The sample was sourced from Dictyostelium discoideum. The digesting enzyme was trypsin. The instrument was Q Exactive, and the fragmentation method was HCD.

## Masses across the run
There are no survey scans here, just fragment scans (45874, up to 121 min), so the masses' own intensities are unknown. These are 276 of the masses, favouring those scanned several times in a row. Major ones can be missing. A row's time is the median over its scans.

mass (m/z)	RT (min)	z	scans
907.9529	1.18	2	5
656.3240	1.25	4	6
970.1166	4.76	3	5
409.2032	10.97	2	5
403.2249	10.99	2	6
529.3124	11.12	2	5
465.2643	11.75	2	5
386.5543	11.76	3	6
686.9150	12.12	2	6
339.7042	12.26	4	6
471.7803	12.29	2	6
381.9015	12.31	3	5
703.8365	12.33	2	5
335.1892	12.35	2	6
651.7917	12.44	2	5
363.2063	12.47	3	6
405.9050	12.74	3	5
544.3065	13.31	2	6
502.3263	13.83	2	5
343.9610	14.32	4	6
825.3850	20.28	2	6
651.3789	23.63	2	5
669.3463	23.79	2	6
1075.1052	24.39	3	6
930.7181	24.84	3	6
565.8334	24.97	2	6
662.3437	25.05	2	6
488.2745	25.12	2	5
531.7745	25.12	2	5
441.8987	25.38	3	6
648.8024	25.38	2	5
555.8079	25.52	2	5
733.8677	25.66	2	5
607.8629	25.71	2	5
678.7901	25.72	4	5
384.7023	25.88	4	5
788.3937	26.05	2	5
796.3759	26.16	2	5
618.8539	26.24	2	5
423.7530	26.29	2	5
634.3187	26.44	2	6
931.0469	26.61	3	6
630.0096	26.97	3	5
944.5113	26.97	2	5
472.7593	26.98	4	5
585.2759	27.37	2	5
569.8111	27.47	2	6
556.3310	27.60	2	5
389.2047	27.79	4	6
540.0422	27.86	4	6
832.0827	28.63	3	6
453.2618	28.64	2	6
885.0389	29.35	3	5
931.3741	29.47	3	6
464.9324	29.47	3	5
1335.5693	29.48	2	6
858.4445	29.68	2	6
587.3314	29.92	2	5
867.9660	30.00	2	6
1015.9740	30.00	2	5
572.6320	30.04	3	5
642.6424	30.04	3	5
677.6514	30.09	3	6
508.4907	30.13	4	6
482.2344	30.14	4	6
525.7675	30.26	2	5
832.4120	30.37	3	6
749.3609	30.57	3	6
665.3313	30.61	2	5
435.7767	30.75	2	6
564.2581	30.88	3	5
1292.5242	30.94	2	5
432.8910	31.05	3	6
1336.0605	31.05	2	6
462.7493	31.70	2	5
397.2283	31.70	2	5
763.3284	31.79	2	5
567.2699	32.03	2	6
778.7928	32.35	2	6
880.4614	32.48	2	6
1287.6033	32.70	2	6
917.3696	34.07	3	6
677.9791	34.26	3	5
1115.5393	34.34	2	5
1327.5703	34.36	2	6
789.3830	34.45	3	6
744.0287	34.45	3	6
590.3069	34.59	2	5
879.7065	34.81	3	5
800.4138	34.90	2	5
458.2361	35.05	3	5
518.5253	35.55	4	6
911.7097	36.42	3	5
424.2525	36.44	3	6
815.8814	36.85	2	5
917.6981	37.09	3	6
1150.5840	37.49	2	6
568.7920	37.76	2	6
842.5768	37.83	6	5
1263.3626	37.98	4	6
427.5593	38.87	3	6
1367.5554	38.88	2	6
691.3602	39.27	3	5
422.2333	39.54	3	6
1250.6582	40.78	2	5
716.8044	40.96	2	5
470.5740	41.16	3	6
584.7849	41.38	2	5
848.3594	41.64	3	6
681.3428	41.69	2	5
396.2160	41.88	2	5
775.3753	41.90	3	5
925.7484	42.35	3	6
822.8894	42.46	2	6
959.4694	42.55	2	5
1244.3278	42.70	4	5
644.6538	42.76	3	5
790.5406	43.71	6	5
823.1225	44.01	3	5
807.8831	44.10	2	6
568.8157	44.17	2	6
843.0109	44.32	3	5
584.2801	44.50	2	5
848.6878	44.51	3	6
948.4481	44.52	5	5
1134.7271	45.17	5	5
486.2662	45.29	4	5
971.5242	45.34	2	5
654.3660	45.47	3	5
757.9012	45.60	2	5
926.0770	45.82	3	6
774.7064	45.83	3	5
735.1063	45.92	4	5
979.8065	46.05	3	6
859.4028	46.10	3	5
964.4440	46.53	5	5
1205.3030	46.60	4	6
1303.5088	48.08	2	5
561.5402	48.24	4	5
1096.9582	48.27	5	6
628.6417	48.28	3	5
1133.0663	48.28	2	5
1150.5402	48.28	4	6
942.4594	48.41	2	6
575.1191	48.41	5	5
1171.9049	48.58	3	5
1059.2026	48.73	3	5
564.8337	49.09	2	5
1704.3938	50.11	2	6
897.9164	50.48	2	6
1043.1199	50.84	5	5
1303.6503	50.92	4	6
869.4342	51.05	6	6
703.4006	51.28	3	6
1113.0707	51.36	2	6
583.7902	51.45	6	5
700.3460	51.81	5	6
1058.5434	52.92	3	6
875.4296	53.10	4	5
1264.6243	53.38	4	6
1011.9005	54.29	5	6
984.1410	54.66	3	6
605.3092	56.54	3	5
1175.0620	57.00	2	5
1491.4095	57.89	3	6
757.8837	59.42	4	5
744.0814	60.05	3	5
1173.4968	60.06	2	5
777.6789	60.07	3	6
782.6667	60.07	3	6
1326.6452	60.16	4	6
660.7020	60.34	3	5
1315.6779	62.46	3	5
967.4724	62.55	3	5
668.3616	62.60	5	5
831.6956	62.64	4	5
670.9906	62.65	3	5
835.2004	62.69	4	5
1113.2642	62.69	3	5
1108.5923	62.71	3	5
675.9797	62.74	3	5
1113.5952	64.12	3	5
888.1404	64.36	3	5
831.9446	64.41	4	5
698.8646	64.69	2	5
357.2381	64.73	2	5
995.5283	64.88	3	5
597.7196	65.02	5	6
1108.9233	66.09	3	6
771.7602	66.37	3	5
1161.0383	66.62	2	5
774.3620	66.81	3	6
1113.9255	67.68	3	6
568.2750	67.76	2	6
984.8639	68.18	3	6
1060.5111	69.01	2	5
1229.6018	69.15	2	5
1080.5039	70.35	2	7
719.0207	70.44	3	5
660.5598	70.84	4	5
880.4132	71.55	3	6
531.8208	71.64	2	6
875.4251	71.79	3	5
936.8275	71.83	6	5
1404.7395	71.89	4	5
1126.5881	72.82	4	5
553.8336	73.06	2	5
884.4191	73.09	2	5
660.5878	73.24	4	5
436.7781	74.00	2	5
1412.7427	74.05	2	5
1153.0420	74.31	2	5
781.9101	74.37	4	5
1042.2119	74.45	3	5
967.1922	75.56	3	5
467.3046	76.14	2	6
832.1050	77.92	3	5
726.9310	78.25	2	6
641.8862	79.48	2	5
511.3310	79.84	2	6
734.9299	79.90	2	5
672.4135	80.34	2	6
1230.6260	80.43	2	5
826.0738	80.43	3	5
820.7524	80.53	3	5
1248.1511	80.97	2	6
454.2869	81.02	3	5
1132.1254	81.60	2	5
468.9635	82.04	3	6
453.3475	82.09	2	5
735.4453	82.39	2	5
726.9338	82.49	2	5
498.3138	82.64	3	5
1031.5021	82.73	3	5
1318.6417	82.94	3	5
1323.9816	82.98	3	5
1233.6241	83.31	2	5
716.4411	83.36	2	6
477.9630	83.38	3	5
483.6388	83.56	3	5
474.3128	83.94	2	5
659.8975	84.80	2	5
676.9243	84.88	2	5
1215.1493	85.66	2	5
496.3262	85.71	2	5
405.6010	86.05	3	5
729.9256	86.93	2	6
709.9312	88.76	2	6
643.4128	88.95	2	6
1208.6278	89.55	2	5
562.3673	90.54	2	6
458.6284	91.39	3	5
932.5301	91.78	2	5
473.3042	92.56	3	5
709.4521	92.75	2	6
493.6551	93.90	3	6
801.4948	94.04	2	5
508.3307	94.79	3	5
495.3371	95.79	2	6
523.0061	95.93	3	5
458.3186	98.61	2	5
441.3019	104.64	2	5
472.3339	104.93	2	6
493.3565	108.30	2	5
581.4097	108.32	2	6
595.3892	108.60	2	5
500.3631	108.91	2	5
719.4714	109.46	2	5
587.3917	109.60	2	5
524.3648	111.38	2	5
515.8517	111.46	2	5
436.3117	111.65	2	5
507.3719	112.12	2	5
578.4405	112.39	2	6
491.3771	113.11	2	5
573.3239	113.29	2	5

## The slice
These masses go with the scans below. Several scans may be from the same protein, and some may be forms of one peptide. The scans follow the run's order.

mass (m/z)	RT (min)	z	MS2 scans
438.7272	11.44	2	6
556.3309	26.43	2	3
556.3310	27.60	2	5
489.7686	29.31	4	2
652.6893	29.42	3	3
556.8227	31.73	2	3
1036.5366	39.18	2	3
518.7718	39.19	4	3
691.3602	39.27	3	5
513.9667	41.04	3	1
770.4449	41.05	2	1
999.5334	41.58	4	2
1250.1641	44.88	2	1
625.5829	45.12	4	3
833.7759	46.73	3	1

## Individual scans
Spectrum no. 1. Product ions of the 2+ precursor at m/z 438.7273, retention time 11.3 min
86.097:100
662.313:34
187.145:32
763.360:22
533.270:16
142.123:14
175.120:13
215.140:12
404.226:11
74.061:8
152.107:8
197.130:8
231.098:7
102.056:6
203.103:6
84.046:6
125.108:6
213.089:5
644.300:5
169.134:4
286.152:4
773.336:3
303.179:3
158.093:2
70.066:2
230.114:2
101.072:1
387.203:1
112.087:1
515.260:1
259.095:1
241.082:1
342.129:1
Proposed sequence: LTEETQR [near certain]
Peak annotations: immonium T = 74.061, immonium E-H2O = 84.046, immonium L/I = 86.097, immonium Q = 101.072, immonium E = 102.056, immonium R-NH3 = 112.087, y1-NH3 = 158.093, y1 = 175.120, a2 = 187.145, b2-H2O = 197.130, internal-TE-CO = 203.103, internal-TE-H2O = 213.089, b2 = 215.140, internal-TQ = 230.114, internal-TE = 231.098, internal-EE-H2O = 241.082, internal-EE = 259.095, y2-NH3 = 286.152, y2 = 303.179, y3-NH3 = 387.203, y3 = 404.226, y4-H2O = 515.260, y4 = 533.270, y5-H2O = 644.300, y5 = 662.313, y6 = 763.360

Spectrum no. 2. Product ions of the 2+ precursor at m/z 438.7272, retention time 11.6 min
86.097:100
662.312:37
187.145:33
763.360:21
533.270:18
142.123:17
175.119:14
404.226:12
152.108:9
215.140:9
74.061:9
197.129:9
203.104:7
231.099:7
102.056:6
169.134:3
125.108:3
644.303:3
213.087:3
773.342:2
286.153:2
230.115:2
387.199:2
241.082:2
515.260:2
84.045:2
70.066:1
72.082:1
The same precursor as scan 1 and at about the same time. Recurring here: that scan's b2, y1, y3, y4, y5 and y6.
Proposed sequence: LTEETQR [near certain]
Peak annotations: immonium T = 74.061, immonium E-H2O = 84.045, immonium L/I = 86.097, immonium E = 102.056, y1 = 175.119, a2 = 187.145, b2-H2O = 197.129, internal-TE-CO = 203.104, internal-TE-H2O = 213.087, b2 = 215.140, internal-TQ = 230.115, internal-TE = 231.099, y2-NH3 = 286.153, y3-NH3 = 387.199, y3 = 404.226, y4-H2O = 515.260, y4 = 533.270, y5-H2O = 644.303, y5 = 662.312, y6 = 763.360

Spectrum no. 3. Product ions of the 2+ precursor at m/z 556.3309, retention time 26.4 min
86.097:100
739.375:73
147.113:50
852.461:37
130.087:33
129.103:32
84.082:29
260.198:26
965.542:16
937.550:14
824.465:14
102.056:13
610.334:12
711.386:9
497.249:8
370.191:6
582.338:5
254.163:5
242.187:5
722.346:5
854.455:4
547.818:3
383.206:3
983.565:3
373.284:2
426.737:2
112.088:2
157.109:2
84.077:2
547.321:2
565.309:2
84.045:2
Proposed sequence: RPENLEILK [near certain]
Peak annotations: immonium E-H2O = 84.045, immonium K-NH3 = 84.082, immonium L/I = 86.097, immonium E = 102.056, immonium R-NH3 = 112.088, y1-H2O = 129.103, y1-NH3 = 130.087, y1 = 147.113, y2-H2O = 242.187, b2 = 254.163, y2 = 260.198, b6++ = 370.191, y3 = 373.284, b3 = 383.206, b7++ = 426.737, b4 = 497.249, precursor-H2O++ = 547.321, precursor-NH3++ = 547.818, a5 = 582.338, b5 = 610.334, a6 = 711.386, b6-NH3 = 722.346, b6 = 739.375, a7 = 824.465, b7 = 852.461, y8-H2O = 937.550, b8 = 965.542

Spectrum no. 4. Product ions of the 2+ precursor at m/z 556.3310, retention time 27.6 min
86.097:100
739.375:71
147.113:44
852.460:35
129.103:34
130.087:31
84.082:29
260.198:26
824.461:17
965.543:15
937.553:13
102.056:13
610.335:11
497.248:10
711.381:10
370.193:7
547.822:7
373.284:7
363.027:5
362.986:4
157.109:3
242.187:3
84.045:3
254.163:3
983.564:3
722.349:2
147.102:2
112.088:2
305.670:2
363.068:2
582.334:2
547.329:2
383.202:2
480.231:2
Same precursor as scan 3. Shared peaks include that scan's b5, b6, b6++, b7, b8, y1, y2 and y3.
Proposed sequence: RPENLEILK [near certain]
Peak annotations: immonium E-H2O = 84.045, immonium K-NH3 = 84.082, immonium L/I = 86.097, immonium E = 102.056, immonium R-NH3 = 112.088, y1-H2O = 129.103, y1-NH3 = 130.087, y1 = 147.113, y2-H2O = 242.187, b2 = 254.163, y2 = 260.198, b5++ = 305.670, b6++ = 370.193, y3 = 373.284, b3 = 383.202, b4 = 497.248, precursor-H2O++ = 547.329, precursor-NH3++ = 547.822, a5 = 582.334, b5 = 610.335, a6 = 711.381, b6-NH3 = 722.349, b6 = 739.375, a7 = 824.461, b7 = 852.460, a8 = 937.553, b8 = 965.543

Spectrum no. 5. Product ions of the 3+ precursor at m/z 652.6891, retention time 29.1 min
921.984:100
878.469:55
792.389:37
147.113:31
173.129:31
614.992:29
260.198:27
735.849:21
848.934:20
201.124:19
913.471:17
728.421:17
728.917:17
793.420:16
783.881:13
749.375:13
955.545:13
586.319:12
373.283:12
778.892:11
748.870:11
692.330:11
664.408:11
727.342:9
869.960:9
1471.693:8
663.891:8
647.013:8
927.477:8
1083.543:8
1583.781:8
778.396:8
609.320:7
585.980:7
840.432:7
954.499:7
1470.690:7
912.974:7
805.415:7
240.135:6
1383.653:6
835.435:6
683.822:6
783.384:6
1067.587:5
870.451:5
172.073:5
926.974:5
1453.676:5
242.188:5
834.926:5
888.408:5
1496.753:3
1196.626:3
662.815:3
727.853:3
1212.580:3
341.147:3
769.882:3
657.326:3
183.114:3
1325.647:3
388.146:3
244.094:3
Relative to scan 4, the neutral mass is about 844.40 Da heavier. The peaks in common include that scan's y1, y2 and y3. Shifted by that mass, divided by the ion's charge: that scan's b6 to 1583.781 (b14 here), b6++ to 792.389 (b14++ here).
Proposed sequence: LSGNEESKRPENLEILK [near certain]
Peak annotations: y1 = 147.113, internal-GN = 172.073, a2 = 173.129, b2-H2O = 183.114, b2 = 201.124, b3-H2O = 240.135, y2-H2O = 242.188, internal-NE = 244.094, y2 = 260.198, internal-PEN = 341.147, y3 = 373.283, internal-SGNE = 388.146, y15+++ = 585.980, y15+++ isotope = 586.319, y16+++ = 614.992, precursor-NH3+++ = 647.013, b12-NH3++ = 662.815, y11++ = 663.891, y12++ = 728.421, y12++ isotope = 728.917, b14-H2O++ = 783.384, b14-NH3++ = 783.881, b14++ = 792.389, b15++ = 848.934, y15-NH3++ = 869.960, y15++ = 878.469, y16-H2O++ = 912.974, y16-NH3++ = 913.471, y16++ = 921.984, y8 = 955.545, b14 = 1583.781

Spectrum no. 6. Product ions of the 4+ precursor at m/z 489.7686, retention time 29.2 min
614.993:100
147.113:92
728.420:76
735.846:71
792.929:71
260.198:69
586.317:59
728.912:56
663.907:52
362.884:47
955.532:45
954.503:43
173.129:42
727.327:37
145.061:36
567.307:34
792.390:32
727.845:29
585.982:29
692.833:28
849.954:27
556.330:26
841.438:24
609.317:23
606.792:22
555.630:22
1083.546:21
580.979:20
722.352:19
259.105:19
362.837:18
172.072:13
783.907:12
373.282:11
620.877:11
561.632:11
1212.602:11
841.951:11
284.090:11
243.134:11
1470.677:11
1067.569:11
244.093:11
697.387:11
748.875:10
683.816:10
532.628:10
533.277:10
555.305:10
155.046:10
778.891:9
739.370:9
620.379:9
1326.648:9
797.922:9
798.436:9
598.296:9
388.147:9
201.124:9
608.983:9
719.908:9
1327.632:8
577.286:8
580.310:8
Same neutral mass as scan 5, in a different charge state and at about the same time. Recurring here: scan 5's b2, b14++, y1, y2, y3, y12++, y15+++ and y16+++.
Proposed sequence: LSGNEESKRPENLEILK [near certain]
Peak annotations: internal-SG = 145.061, y1 = 147.113, internal-GN = 172.072, a2 = 173.129, b2 = 201.124, internal-LE = 243.134, internal-NE = 244.093, internal-SGN = 259.105, y2 = 260.198, y3 = 373.282, internal-SGNE = 388.147, y9++ = 556.330, y15+++ = 585.982, y15+++ isotope = 586.317, y16+++ = 614.993, y10++ = 620.379, y10++ isotope = 620.877, y12-NH3++ = 719.908, y12++ = 728.420, b14++ = 792.390, y14-NH3++ = 841.438, y14++ = 849.954

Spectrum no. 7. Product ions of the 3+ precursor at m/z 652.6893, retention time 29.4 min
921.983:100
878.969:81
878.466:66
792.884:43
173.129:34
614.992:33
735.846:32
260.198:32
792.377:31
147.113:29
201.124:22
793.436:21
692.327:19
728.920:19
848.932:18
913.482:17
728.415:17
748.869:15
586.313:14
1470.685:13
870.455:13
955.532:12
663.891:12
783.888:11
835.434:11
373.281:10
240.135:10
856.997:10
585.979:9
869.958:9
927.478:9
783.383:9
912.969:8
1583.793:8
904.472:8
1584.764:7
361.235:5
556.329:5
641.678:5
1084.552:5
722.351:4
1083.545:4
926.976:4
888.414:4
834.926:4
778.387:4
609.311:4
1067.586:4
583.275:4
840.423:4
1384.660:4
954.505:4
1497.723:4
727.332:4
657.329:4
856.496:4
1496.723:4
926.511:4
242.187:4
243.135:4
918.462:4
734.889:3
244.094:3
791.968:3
The same precursor as scan 5 and at about the same time. The peaks in common include that scan's y2, y3, y11++, y12++, y15++, y15+++, y16++ and y16+++.
Proposed sequence: LSGNEESKRPENLEILK [near certain]
Peak annotations: y1 = 147.113, a2 = 173.129, b2 = 201.124, b3-H2O = 240.135, y2-H2O = 242.187, internal-LE = 243.135, internal-NE = 244.094, y2 = 260.198, y3 = 373.281, y9++ = 556.329, internal-PENLE = 583.275, y15+++ = 585.979, y15+++ isotope = 586.313, y16+++ = 614.992, y11++ = 663.891, y12++ = 728.415, y12++ isotope = 728.920, b14-H2O++ = 783.383, b14-H2O++ isotope = 783.888, b15-NH3++ = 840.423, b15++ = 848.932, y15-NH3++ = 869.958, y15-NH3++ isotope = 870.455, y15++ = 878.466, y15++ isotope = 878.969, y16-H2O++ = 912.969, y16++ = 921.983

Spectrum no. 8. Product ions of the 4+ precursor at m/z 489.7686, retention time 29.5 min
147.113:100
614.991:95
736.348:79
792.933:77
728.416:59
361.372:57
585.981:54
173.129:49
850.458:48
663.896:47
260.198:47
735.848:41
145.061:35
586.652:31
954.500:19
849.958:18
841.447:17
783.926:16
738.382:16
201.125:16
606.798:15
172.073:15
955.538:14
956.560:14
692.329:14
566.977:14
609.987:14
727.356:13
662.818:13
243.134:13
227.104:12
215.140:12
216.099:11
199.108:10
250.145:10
The same precursor as scan 6 and at about the same time. The peaks in common include that scan's b2, y1, y2, y12++, y14++, y15+++ and y16+++.
Proposed sequence: LSGNEESKRPENLEILK [near certain]
Peak annotations: internal-SG = 145.061, y1 = 147.113, internal-GN = 172.073, a2 = 173.129, internal-PE-CO = 199.108, b2 = 201.125, internal-LE-CO = 215.140, internal-PE = 227.104, internal-LE = 243.134, y2 = 260.198, y14+++ = 566.977, y15+++ = 585.981, y16+++ = 614.991, b12-NH3++ = 662.818, y11++ = 663.896, y12++ = 728.416, y13-H2O++ = 783.926, y13++ = 792.933, y14-NH3++ = 841.447, y14++ = 849.958, y8 = 955.538

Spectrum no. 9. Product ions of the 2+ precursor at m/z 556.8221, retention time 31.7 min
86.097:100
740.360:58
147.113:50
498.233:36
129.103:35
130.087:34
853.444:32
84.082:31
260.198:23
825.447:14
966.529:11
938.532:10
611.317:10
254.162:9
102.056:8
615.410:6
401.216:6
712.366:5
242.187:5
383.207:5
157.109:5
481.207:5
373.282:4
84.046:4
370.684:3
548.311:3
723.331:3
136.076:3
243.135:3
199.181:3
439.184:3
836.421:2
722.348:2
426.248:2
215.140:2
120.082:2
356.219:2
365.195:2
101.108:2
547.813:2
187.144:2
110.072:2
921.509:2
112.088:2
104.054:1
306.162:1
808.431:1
Compared with scan 4, the neutral mass is about 0.98 Da heavier. The peaks in common include that scan's b2, b3, y1, y2 and y3. Shifted by that mass, divided by the ion's charge: scan 4's b4 to 498.233, b5 to 611.317, b5++ to 306.162, b6 to 740.360, b6++ to 370.684.
Proposed sequence: RPEN[Deamidated]LEILK [near certain]
Peak annotations: immonium E-H2O = 84.046, immonium K-NH3 = 84.082, immonium L/I = 86.097, immonium K = 101.108, immonium E = 102.056, immonium R-NH3 = 112.088, y1-H2O = 129.103, y1-NH3 = 130.087, y1 = 147.113, internal-LE-CO = 215.140, y2-H2O = 242.187, internal-LE = 243.135, b2 = 254.162, y2 = 260.198, b5++ = 306.162, internal-LEI = 356.219, b3-H2O = 365.195, b6++ = 370.684, y3 = 373.282, b3 = 383.207, b4-NH3 = 481.207, b4 = 498.233, precursor-H2O++ = 547.813, precursor-NH3++ = 548.311, b5 = 611.317, y5 = 615.410, a6 = 712.366, b6-H2O = 722.348, b6-NH3 = 723.331, b6 = 740.360, a7 = 825.447, b7-NH3 = 836.421, b7 = 853.444, a8 = 938.532, b8 = 966.529

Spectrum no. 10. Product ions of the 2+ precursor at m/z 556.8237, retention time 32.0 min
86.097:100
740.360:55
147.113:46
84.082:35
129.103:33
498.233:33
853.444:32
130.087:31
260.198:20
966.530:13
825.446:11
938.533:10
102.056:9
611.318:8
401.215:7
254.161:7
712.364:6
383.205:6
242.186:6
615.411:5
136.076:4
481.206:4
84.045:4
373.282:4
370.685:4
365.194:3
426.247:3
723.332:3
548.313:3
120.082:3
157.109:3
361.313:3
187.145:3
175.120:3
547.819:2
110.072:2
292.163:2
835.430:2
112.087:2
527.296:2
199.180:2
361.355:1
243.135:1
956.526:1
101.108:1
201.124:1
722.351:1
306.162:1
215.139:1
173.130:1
Same precursor as scan 9 and at about the same time. Shared peaks include scan 9's b6, b6++, b7, b8, y1, y2, y3 and y5.
Proposed sequence: RPEN[Deamidated]LEILK [near certain]
Peak annotations: immonium E-H2O = 84.045, immonium K-NH3 = 84.082, immonium L/I = 86.097, immonium K = 101.108, immonium E = 102.056, immonium R-NH3 = 112.087, y1-H2O = 129.103, y1-NH3 = 130.087, y1 = 147.113, internal-LE-CO = 215.139, y2-H2O = 242.186, internal-LE = 243.135, b2 = 254.161, y2 = 260.198, b5++ = 306.162, b3-H2O = 365.194, b6++ = 370.685, y3 = 373.282, b3 = 383.205, b4-NH3 = 481.206, b4 = 498.233, precursor-H2O++ = 547.819, precursor-NH3++ = 548.313, b5 = 611.318, y5 = 615.411, a6 = 712.364, b6-H2O = 722.351, b6-NH3 = 723.332, b6 = 740.360, a7 = 825.446, b7-H2O = 835.430, b7 = 853.444, a8 = 938.533, y8 = 956.526, b8 = 966.530

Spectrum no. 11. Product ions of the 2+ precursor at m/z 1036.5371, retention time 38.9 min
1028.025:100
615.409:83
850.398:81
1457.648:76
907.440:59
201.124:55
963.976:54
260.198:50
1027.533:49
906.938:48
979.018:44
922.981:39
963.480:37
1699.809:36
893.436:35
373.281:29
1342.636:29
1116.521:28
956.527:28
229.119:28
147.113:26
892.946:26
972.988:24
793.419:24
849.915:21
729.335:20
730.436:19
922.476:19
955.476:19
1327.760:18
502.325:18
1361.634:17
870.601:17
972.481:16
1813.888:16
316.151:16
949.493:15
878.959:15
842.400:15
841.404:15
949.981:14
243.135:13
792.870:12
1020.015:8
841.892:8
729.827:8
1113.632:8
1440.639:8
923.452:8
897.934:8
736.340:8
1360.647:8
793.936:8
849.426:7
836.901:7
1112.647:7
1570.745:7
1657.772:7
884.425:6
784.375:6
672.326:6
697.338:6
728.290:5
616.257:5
Against scan 10, the neutral mass is about 959.43 Da heavier. Recurring here: scan 10's y1, y2, y3, y5 and y8. Shifted by that mass, divided by the ion's charge: that scan's b3 to 1342.636 (b12 here), b4 to 1457.648 (b13 here), b5 to 1570.745 (b14 here), b6++ to 850.398 (b15++ here).
Proposed sequence: DLSGNEESKRPEN[Deamidated]LEILK [near certain]
Peak annotations: y1 = 147.113, a2 = 201.124, b2 = 229.119, internal-LE = 243.135, y2 = 260.198, b3 = 316.151, y3 = 373.281, y4 = 502.325, y5 = 615.409, b6 = 616.257, internal-PEN[Deamidated]LEI = 697.338, b13++ = 729.335, y6 = 730.436, y13++ = 793.419, b15-NH3++ = 841.892, b15-NH3++ isotope = 842.400, b15++ = 850.398, y15++ = 878.959, b16-H2O++ = 897.934, b16++ = 906.938, b16++ isotope = 907.440, y16++ = 922.476, y16++ isotope = 922.981, y8 = 956.527, b17++ = 963.480, b17++ isotope = 963.976, y17++ = 979.018, precursor-H2O++ = 1027.533, precursor-NH3++ = 1028.025, y9 = 1112.647, b10 = 1116.521, y11 = 1327.760, b12 = 1342.636, b13-NH3 = 1440.639, b13 = 1457.648, b14 = 1570.745

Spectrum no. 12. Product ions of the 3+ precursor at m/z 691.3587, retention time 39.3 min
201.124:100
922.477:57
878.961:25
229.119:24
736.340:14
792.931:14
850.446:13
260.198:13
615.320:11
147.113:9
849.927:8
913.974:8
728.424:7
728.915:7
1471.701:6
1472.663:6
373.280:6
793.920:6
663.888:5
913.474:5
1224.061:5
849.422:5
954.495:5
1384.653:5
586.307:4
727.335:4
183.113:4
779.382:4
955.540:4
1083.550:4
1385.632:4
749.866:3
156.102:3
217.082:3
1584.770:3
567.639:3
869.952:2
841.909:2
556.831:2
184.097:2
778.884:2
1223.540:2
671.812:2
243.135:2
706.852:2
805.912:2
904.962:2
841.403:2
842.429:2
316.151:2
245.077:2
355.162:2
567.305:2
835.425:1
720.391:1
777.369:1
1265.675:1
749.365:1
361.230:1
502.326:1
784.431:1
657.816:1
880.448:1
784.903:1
The same neutral mass as scan 11, at another charge and at about the same time. A modification may sit on another residue here, which would move the fragments between the two sites. Shared peaks include scan 11's b2, b3, y1, y2, y3, y4, y15++ and y16++.
Proposed sequence: DLSGN[Deamidated]EESKRPENLEILK [near certain]
Peak annotations: y1 = 147.113, a2 = 201.124, internal-ES = 217.082, b2 = 229.119, internal-LE = 243.135, internal-N[Deamidated]E = 245.077, y2 = 260.198, b3 = 316.151, b4-H2O = 355.162, y3 = 373.280, y4 = 502.326, y15+++ = 586.307, y16+++ = 615.320, y11++ = 663.888, y12++ = 728.424, b14-NH3++ = 777.369, y13-NH3++ = 784.431, y13++ = 792.931, y14++ = 850.446, y15-H2O++ = 869.952, y15++ = 878.961, y16-H2O++ = 913.474, y16-NH3++ = 913.974, y16++ = 922.477, y8 = 955.540

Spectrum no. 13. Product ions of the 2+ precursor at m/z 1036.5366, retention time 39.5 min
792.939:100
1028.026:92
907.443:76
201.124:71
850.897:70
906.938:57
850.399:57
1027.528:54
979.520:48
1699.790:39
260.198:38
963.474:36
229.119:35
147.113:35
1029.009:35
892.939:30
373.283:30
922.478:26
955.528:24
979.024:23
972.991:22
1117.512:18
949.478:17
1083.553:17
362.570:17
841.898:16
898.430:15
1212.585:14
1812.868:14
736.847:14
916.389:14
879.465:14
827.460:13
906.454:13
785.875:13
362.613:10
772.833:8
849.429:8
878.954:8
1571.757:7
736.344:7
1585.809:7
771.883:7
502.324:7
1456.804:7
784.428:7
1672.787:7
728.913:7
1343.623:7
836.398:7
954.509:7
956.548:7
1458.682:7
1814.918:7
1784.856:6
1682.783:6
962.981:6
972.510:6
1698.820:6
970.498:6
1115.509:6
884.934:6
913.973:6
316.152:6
The same precursor as scan 11. A modification may sit on another residue here, which would move the fragments between the two sites. The peaks in common include scan 11's b17++, y1, y2, y3, y4, y15++, y16++ and y17++.
Proposed sequence: DLSGN[Deamidated]EESKRPENLEILK [very likely]
Peak annotations: y1 = 147.113, a2 = 201.124, b2 = 229.119, y2 = 260.198, b3 = 316.152, y3 = 373.283, y4 = 502.324, y13-NH3++ = 784.428, b14++ = 785.875, y13++ = 792.939, b15++ = 850.399, b15++ isotope = 850.897, y15++ = 878.954, b16-NH3++ = 898.430, b16++ = 906.938, b16++ isotope = 907.443, y16-NH3++ = 913.973, y16++ = 922.478, b17++ = 963.474, y17-NH3++ = 970.498, y17++ = 979.024, y17++ isotope = 979.520, precursor-H2O++ = 1027.528, precursor-NH3++ = 1028.026, b10 = 1117.512, b12 = 1343.623, b15-NH3 = 1682.783, b15 = 1699.790, b16 = 1812.868

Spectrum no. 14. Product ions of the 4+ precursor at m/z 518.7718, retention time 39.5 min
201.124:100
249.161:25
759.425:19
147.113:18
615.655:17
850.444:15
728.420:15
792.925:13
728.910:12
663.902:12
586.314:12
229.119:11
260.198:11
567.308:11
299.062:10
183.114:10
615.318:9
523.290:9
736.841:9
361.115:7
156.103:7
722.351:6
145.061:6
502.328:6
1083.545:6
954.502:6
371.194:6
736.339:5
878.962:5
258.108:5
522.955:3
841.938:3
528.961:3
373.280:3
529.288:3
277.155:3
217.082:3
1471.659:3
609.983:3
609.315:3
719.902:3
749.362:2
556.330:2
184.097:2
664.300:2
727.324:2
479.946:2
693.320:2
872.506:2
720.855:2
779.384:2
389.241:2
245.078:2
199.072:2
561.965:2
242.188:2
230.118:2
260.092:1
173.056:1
The same neutral mass as scan 13, at another charge and at about the same time. The peaks in common include that scan's b2, y1, y2, y3, y4, y13++ and y15++.
Proposed sequence: DLSGN[Deamidated]EESKRPENLEILK [very likely]
Peak annotations: internal-SG = 145.061, y1 = 147.113, internal-GN[Deamidated] = 173.056, internal-ES-H2O = 199.072, a2 = 201.124, internal-ES = 217.082, b2 = 229.119, y2-H2O = 242.188, internal-N[Deamidated]E = 245.078, y2 = 260.198, y3 = 373.280, y4 = 502.328, y13+++ = 528.961, y9++ = 556.330, y14+++ = 567.308, y15+++ = 586.314, y16+++ = 615.318, y16+++ isotope = 615.655, y11++ = 663.902, y12-NH3++ = 719.902, y12++ = 728.420, y13++ = 792.925, y14-NH3++ = 841.938, y14++ = 850.444, y15++ = 878.962

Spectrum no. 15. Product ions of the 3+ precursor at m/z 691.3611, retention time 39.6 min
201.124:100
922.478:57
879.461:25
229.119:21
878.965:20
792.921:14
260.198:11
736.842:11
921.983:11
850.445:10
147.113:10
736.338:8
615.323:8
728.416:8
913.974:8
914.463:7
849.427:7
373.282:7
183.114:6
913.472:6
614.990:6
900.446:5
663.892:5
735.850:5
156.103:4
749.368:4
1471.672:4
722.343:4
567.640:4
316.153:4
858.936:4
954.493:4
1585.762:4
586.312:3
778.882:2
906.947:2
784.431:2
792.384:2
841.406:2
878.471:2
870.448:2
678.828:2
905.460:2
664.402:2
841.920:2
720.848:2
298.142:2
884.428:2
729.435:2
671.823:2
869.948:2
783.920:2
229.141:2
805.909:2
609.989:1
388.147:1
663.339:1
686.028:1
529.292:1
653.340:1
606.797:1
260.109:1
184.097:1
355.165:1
The same neutral mass as scan 11, in a different charge state. A modification may sit on another residue here, which would move the fragments between the two sites. The peaks in common include that scan's b2, b3, b16++, y1, y2, y3, y15++ and y16++.
Proposed sequence: DLSGN[Deamidated]EESKRPENLEILK [very likely]
Peak annotations: y1 = 147.113, a2 = 201.124, b2 = 229.119, y2 = 260.198, b3-H2O = 298.142, b3 = 316.153, b4-H2O = 355.165, y3 = 373.282, y15+++ = 586.312, y16+++ = 615.323, y11++ = 663.892, y12++ = 728.416, y13-NH3++ = 784.431, y14++ = 850.445, y15-H2O++ = 869.948, y15-NH3++ = 870.448, y15++ = 878.965, y15++ isotope = 879.461, b16++ = 906.947, y16-H2O++ = 913.472, y16-NH3++ = 913.974, y16++ = 922.478

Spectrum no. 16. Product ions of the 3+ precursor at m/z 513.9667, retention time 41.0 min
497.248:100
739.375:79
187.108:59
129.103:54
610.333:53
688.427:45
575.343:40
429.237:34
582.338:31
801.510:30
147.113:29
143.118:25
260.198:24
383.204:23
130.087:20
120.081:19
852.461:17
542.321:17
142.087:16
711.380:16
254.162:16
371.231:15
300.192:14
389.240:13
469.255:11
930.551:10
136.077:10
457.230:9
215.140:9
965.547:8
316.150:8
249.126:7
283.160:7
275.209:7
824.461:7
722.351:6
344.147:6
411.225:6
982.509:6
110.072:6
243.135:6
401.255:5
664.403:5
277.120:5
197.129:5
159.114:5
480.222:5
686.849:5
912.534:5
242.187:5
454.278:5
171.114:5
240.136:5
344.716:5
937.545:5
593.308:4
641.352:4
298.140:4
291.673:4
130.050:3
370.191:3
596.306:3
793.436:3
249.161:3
Against scan 4, this peptide measures about 428.23 Da heavier. Recurring here: that scan's b4, b5, b6, b6++, b7, b8, y1 and y2. Moved by the same mass: scan 4's y3 to 801.510 (y6 here).
Proposed sequence: RPENLEILK[Carboxymethyl]EIK [likely]
Peak annotations: y1-H2O = 129.103, y1-NH3 = 130.087, y1 = 147.113, internal-LE-CO = 215.140, y2-H2O = 242.187, internal-LE = 243.135, b4++ = 249.126, b2 = 254.162, y2 = 260.198, internal-K[Carboxymethyl]E-H2O = 298.140, internal-LK[Carboxymethyl] = 300.192, internal-K[Carboxymethyl]E = 316.150, y5++ = 344.716, b6++ = 370.191, y3-H2O = 371.231, b3 = 383.204, y3 = 389.240, y6++ = 401.255, internal-LK[Carboxymethyl]E-H2O = 411.225, internal-LK[Carboxymethyl]E = 429.237, a4 = 469.255, b4-NH3 = 480.222, b4 = 497.248, internal-EILK[Carboxymethyl] = 542.321, y4 = 575.343, a5 = 582.338, b5-NH3 = 593.308, b5 = 610.333, y5 = 688.427, a6 = 711.380, b6-NH3 = 722.351, b6 = 739.375, y6 = 801.510, a7 = 824.461, b7 = 852.461, y7-H2O = 912.534, y7 = 930.551, a8 = 937.545, b8 = 965.547

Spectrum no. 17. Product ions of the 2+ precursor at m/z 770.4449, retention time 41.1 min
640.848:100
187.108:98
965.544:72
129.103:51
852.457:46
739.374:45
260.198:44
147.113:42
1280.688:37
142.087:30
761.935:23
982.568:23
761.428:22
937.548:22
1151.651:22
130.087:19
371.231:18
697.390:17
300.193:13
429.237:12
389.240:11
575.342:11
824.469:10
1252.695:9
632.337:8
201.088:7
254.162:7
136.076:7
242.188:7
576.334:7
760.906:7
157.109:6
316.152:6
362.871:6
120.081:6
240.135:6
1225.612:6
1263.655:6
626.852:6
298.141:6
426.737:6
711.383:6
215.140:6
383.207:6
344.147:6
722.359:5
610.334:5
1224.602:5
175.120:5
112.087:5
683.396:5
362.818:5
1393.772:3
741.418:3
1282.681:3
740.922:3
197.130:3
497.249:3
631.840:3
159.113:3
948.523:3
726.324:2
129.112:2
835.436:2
Compared with scan 4, this peptide measures about 428.23 Da heavier. Recurring here: scan 4's b3, b4, b5, b6, b7, b8, y1 and y2.
Proposed sequence: RPENLEILK[Carboxymethyl]EIK [likely]
Peak annotations: immonium R-NH3 = 112.087, y1-H2O = 129.103, a1 = 129.112, y1-NH3 = 130.087, y1 = 147.113, y2-H2O = 242.188, b2 = 254.162, y2 = 260.198, internal-K[Carboxymethyl]E-H2O = 298.141, internal-LK[Carboxymethyl] = 300.193, internal-K[Carboxymethyl]E = 316.152, y3-H2O = 371.231, b3 = 383.207, y3 = 389.240, b7++ = 426.737, internal-LK[Carboxymethyl]E = 429.237, b4 = 497.249, y4 = 575.342, b5 = 610.334, b10-H2O++ = 631.840, b10-NH3++ = 632.337, b10++ = 640.848, b11++ = 697.390, a6 = 711.383, b6 = 739.374, precursor-NH3++ = 761.935, a7 = 824.469, b7-NH3 = 835.436, b7 = 852.457, a8 = 937.548, b8-NH3 = 948.523, b8 = 965.544, b9 = 1151.651, a10 = 1252.695, b10-NH3 = 1263.655, b10 = 1280.688, b11 = 1393.772

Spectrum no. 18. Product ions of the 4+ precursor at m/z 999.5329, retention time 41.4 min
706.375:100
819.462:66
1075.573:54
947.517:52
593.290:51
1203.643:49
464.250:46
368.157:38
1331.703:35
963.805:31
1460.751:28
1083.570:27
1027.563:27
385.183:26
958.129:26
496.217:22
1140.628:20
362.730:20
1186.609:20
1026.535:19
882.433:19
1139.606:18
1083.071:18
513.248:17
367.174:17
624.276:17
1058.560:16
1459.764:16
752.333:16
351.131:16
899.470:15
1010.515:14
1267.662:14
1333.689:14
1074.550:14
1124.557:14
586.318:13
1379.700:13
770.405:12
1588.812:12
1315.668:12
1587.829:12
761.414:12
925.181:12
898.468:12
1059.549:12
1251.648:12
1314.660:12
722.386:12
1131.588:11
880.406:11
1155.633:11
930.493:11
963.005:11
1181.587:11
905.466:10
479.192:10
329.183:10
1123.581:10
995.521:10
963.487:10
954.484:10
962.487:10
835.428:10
Proposed sequence: KEEAKSLQIQQQQQQQQLLQQQQQQQILESTTR via the M+2 peak [very likely]
Peak annotations: internal-EAK = 329.183, internal-QQQ = 385.183, y4 = 464.250, b5 = 586.318, y5 = 593.290, y6 = 706.375, b18+++ = 722.386, b13-H2O++ = 761.414, b13++ = 770.405, y7 = 819.462, b15++ = 898.468, y8-NH3 = 930.493, y8 = 947.517, b16++ = 962.487, y16-NH3++ = 963.005, b17++ = 1026.535, b9 = 1027.563, y9-NH3 = 1058.560, b18-NH3++ = 1074.550, y9 = 1075.573, b18++ = 1083.071, b18++ isotope = 1083.570, b19++ = 1139.606, b10 = 1155.633, y10-NH3 = 1186.609, y10 = 1203.643, b21++ = 1267.662, y11-NH3 = 1314.660, y11-NH3 isotope = 1315.668, y11 = 1331.703, y12 = 1459.764, y13 = 1587.829

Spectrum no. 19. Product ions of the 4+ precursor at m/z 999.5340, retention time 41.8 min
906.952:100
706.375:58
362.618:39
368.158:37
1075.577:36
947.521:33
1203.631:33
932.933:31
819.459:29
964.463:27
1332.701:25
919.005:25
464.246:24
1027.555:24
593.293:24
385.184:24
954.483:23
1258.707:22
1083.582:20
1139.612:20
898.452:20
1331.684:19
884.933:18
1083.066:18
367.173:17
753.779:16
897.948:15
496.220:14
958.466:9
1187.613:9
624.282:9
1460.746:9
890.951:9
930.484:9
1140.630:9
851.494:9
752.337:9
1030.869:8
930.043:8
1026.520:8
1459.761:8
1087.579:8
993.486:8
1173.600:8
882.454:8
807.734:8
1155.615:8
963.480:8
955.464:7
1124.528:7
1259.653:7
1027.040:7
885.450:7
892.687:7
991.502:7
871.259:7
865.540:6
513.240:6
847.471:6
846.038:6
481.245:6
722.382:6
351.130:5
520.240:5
Proposed sequence: KEEAKSLQIQQQQQQQQLLQQQQQQQILESTTR via the M+2 peak [very likely]
Peak annotations: internal-QQQ = 385.184, y4 = 464.246, internal-QQQQ = 513.240, y5 = 593.293, y6 = 706.375, b18+++ = 722.382, y7 = 819.459, b15++ = 898.452, y8-NH3 = 930.484, y8 = 947.521, b17++ = 1026.520, y17-NH3++ = 1027.040, y9 = 1075.577, b18++ = 1083.066, b19++ = 1139.612, b10 = 1155.615, y10 = 1203.631, y11 = 1331.684, y12 = 1459.761

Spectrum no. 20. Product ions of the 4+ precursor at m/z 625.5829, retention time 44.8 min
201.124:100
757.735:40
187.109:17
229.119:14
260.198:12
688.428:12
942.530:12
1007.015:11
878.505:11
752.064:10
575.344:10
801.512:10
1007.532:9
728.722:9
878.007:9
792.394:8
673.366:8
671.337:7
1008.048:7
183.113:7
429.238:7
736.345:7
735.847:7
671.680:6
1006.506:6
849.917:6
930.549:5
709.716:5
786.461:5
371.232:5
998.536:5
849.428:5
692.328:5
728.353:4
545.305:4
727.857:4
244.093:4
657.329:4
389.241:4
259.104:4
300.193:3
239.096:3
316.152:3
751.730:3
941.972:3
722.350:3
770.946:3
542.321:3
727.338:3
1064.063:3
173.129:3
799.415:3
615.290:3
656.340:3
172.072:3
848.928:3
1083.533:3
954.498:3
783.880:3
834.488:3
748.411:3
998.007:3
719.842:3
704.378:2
Against scan 15, the neutral mass is about 427.24 Da heavier. Shared peaks include that scan's b2, b3 and y2. Shifted by that mass, divided by the ion's charge: scan 15's y14++ to 1064.063 (y17++ here), y15+++ to 728.722 (y18+++ here), y16+++ to 757.735 (y19+++ here).
Proposed sequence: DLSGNEESKRPENLEILK[Carboxymethyl]EIK [likely]
Peak annotations: internal-GN = 172.072, a2 = 201.124, b2 = 229.119, internal-NE = 244.093, internal-SGN = 259.104, y2 = 260.198, internal-LK[Carboxymethyl] = 300.193, b3 = 316.152, y3-H2O = 371.232, y3 = 389.241, internal-LK[Carboxymethyl]E = 429.238, internal-EILK[Carboxymethyl] = 542.321, y4 = 575.344, y5 = 688.428, y17+++ = 709.716, b13-H2O++ = 719.842, y18+++ = 728.722, y19+++ = 757.735, y6 = 801.512, y13++ = 834.488, y14++ = 878.007, y14++ isotope = 878.505, y7 = 930.549, y15++ = 942.530, y16-NH3++ = 998.536, y17++ = 1064.063

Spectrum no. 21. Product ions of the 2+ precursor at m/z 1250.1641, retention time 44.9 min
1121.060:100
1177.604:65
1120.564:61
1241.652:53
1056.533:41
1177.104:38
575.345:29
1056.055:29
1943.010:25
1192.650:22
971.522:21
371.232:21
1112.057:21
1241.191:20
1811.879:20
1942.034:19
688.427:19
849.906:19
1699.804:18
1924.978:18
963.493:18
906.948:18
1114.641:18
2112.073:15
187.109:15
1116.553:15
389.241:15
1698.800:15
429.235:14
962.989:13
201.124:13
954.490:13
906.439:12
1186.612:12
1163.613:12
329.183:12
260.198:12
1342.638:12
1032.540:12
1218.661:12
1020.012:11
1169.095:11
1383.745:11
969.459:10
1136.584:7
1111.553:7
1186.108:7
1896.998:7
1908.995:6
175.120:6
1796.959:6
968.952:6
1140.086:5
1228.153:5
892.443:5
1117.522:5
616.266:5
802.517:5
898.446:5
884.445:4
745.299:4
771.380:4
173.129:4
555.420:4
Against scan 11, this peptide measures about 427.25 Da heavier. Recurring here: scan 11's b6, b12 and y2. Shifted by that mass, divided by the ion's charge: scan 11's b16++ to 1120.564 (b19++ here), b17++ to 1177.104 (b20++ here), y17++ to 1192.650 (y20++ here).
Proposed sequence: DLSGNEESKRPENLEILK[Carboxymethyl]EIK [likely]
Peak annotations: a2 = 201.124, y2 = 260.198, y3-H2O = 371.232, y3 = 389.241, internal-LK[Carboxymethyl]E = 429.235, y4 = 575.345, b6 = 616.266, y5 = 688.427, b7 = 745.299, b15++ = 849.906, b16++ = 906.439, b16++ isotope = 906.948, b17-NH3++ = 954.490, b17++ = 962.989, b17++ isotope = 963.493, b18++ = 1056.055, b19-H2O++ = 1111.553, b19-NH3++ = 1112.057, b10 = 1116.553, b19++ = 1120.564, b19++ isotope = 1121.060, b20++ = 1177.104, b20++ isotope = 1177.604, y20++ = 1192.650, precursor-NH3++ = 1241.652, b12 = 1342.638, b15 = 1698.800, b15 isotope = 1699.804, b16 = 1811.879, b17 = 1924.978

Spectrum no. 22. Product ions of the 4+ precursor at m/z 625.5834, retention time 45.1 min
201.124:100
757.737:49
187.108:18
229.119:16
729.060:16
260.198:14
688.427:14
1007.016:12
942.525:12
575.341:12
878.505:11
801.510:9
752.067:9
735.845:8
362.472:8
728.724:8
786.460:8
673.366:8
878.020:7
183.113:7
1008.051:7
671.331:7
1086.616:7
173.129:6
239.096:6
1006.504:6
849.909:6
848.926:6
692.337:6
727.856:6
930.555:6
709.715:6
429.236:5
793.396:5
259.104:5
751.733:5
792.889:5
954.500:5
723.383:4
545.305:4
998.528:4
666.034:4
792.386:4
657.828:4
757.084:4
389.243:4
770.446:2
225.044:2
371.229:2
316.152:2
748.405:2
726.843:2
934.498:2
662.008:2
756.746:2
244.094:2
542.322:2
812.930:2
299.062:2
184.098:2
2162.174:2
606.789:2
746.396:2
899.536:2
Relative to scan 15, this peptide measures about 427.24 Da heavier. Shared peaks include scan 15's b2, b3 and y2. Moved by the same mass, divided by the ion's charge: scan 15's y15+++ to 728.724 (y18+++ here), y16+++ to 757.737 (y19+++ here).
Proposed sequence: DLSGNEESKRPENLEILK[Carboxymethyl]EIK [likely]
Peak annotations: a2 = 201.124, b2 = 229.119, internal-NE = 244.094, internal-SGN = 259.104, y2 = 260.198, b3 = 316.152, y3-H2O = 371.229, y3 = 389.243, internal-LK[Carboxymethyl]E = 429.236, internal-EILK[Carboxymethyl] = 542.322, y4 = 575.341, y5 = 688.427, y17+++ = 709.715, y18+++ = 728.724, y18+++ isotope = 729.060, y19+++ = 757.737, y12++ = 770.446, y6 = 801.510, b15++ = 849.909, y7 = 930.555, y15++ = 942.525, y16-NH3++ = 998.528

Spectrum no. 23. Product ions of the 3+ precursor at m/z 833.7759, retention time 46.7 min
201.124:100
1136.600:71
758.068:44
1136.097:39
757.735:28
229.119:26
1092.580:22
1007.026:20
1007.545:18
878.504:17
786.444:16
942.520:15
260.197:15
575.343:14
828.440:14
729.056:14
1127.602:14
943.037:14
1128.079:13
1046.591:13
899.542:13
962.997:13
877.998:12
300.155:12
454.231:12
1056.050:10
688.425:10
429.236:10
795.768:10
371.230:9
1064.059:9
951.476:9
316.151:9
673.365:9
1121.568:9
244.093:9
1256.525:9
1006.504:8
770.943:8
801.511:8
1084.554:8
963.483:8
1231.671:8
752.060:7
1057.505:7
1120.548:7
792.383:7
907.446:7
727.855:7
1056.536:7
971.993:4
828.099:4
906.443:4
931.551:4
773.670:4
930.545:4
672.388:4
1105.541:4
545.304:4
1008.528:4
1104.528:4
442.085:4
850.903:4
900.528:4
Compared with scan 15, the neutral mass is about 427.24 Da heavier. Shared peaks include that scan's b2, b3 and y2. Moved by the same mass, divided by the ion's charge: scan 15's b16++ to 1120.548 (b19++ here), y14++ to 1064.059 (y17++ here), y15++ to 1092.580 (y18++ here), y16++ to 1136.097 (y19++ here), y16+++ to 757.735 (y19+++ here).
Proposed sequence: DLSGNEESKRPENLEILK[Carboxymethyl]EIK [likely]
Peak annotations: a2 = 201.124, b2 = 229.119, internal-NE = 244.093, y2 = 260.197, b3 = 316.151, y3-H2O = 371.230, internal-LK[Carboxymethyl]E = 429.236, internal-PENL = 454.231, y4 = 575.343, y5 = 688.425, y19+++ = 757.735, y19+++ isotope = 758.068, y6 = 801.511, precursor-NH3+++ = 828.099, y14++ = 877.998, y14++ isotope = 878.504, b16++ = 906.443, y7 = 930.545, y7 isotope = 931.551, y15++ = 942.520, b17++ = 962.997, b18++ = 1056.050, y17++ = 1064.059, y18++ = 1092.580, b19++ = 1120.548, y19-NH3++ = 1127.602, y19++ = 1136.097, y19++ isotope = 1136.600

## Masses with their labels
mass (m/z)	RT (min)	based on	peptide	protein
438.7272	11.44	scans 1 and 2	LTEETQR	DDB_G0275795
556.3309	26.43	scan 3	RPENLEILK	DDB_G0275795
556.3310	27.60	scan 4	RPENLEILK	DDB_G0275795
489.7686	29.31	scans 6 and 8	LSGNEESKRPENLEILK	DDB_G0275795
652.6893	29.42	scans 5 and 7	LSGNEESKRPENLEILK	DDB_G0275795
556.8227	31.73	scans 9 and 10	RPEN[Deamidated]LEILK	DDB_G0275795
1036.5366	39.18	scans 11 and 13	DLSGNEESKRPEN[Deamidated]LEILK	DDB_G0275795
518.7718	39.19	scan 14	DLSGN[Deamidated]EESKRPENLEILK	DDB_G0275795
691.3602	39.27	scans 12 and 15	DLSGN[Deamidated]EESKRPENLEILK	DDB_G0275795
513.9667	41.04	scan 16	RPENLEILK[Carboxymethyl]EIK (uncertain)	DDB_G0275795, if the peptide is right
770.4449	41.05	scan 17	RPENLEILK[Carboxymethyl]EIK (uncertain)	DDB_G0275795, if the peptide is right
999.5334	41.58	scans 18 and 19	KEEAKSLQIQQQQQQQQLLQQQQQQQILESTTR via the M+2 peak	DDB_G0275795
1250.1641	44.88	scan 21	DLSGNEESKRPENLEILK[Carboxymethyl]EIK (uncertain)	DDB_G0275795, if the peptide is right
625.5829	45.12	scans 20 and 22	DLSGNEESKRPENLEILK[Carboxymethyl]EIK (uncertain)	DDB_G0275795, if the peptide is right
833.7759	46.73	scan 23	DLSGNEESKRPENLEILK[Carboxymethyl]EIK (uncertain)	DDB_G0275795, if the peptide is right

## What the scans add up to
- Scans 1, 2, 3, 4, 5, 6, 7, 8, 9, 10, 11, 12, 13, 14, 15, 18 and 19: 5 peptides of PH domain-containing protein DDB_G0275795 (DDB_G0275795, Q1ZXL0). These scans cover residues 46-63, 69-75 and 80-112 of its 808 residues. Scans 16, 17, 20, 21, 22 and 23 may belong here too.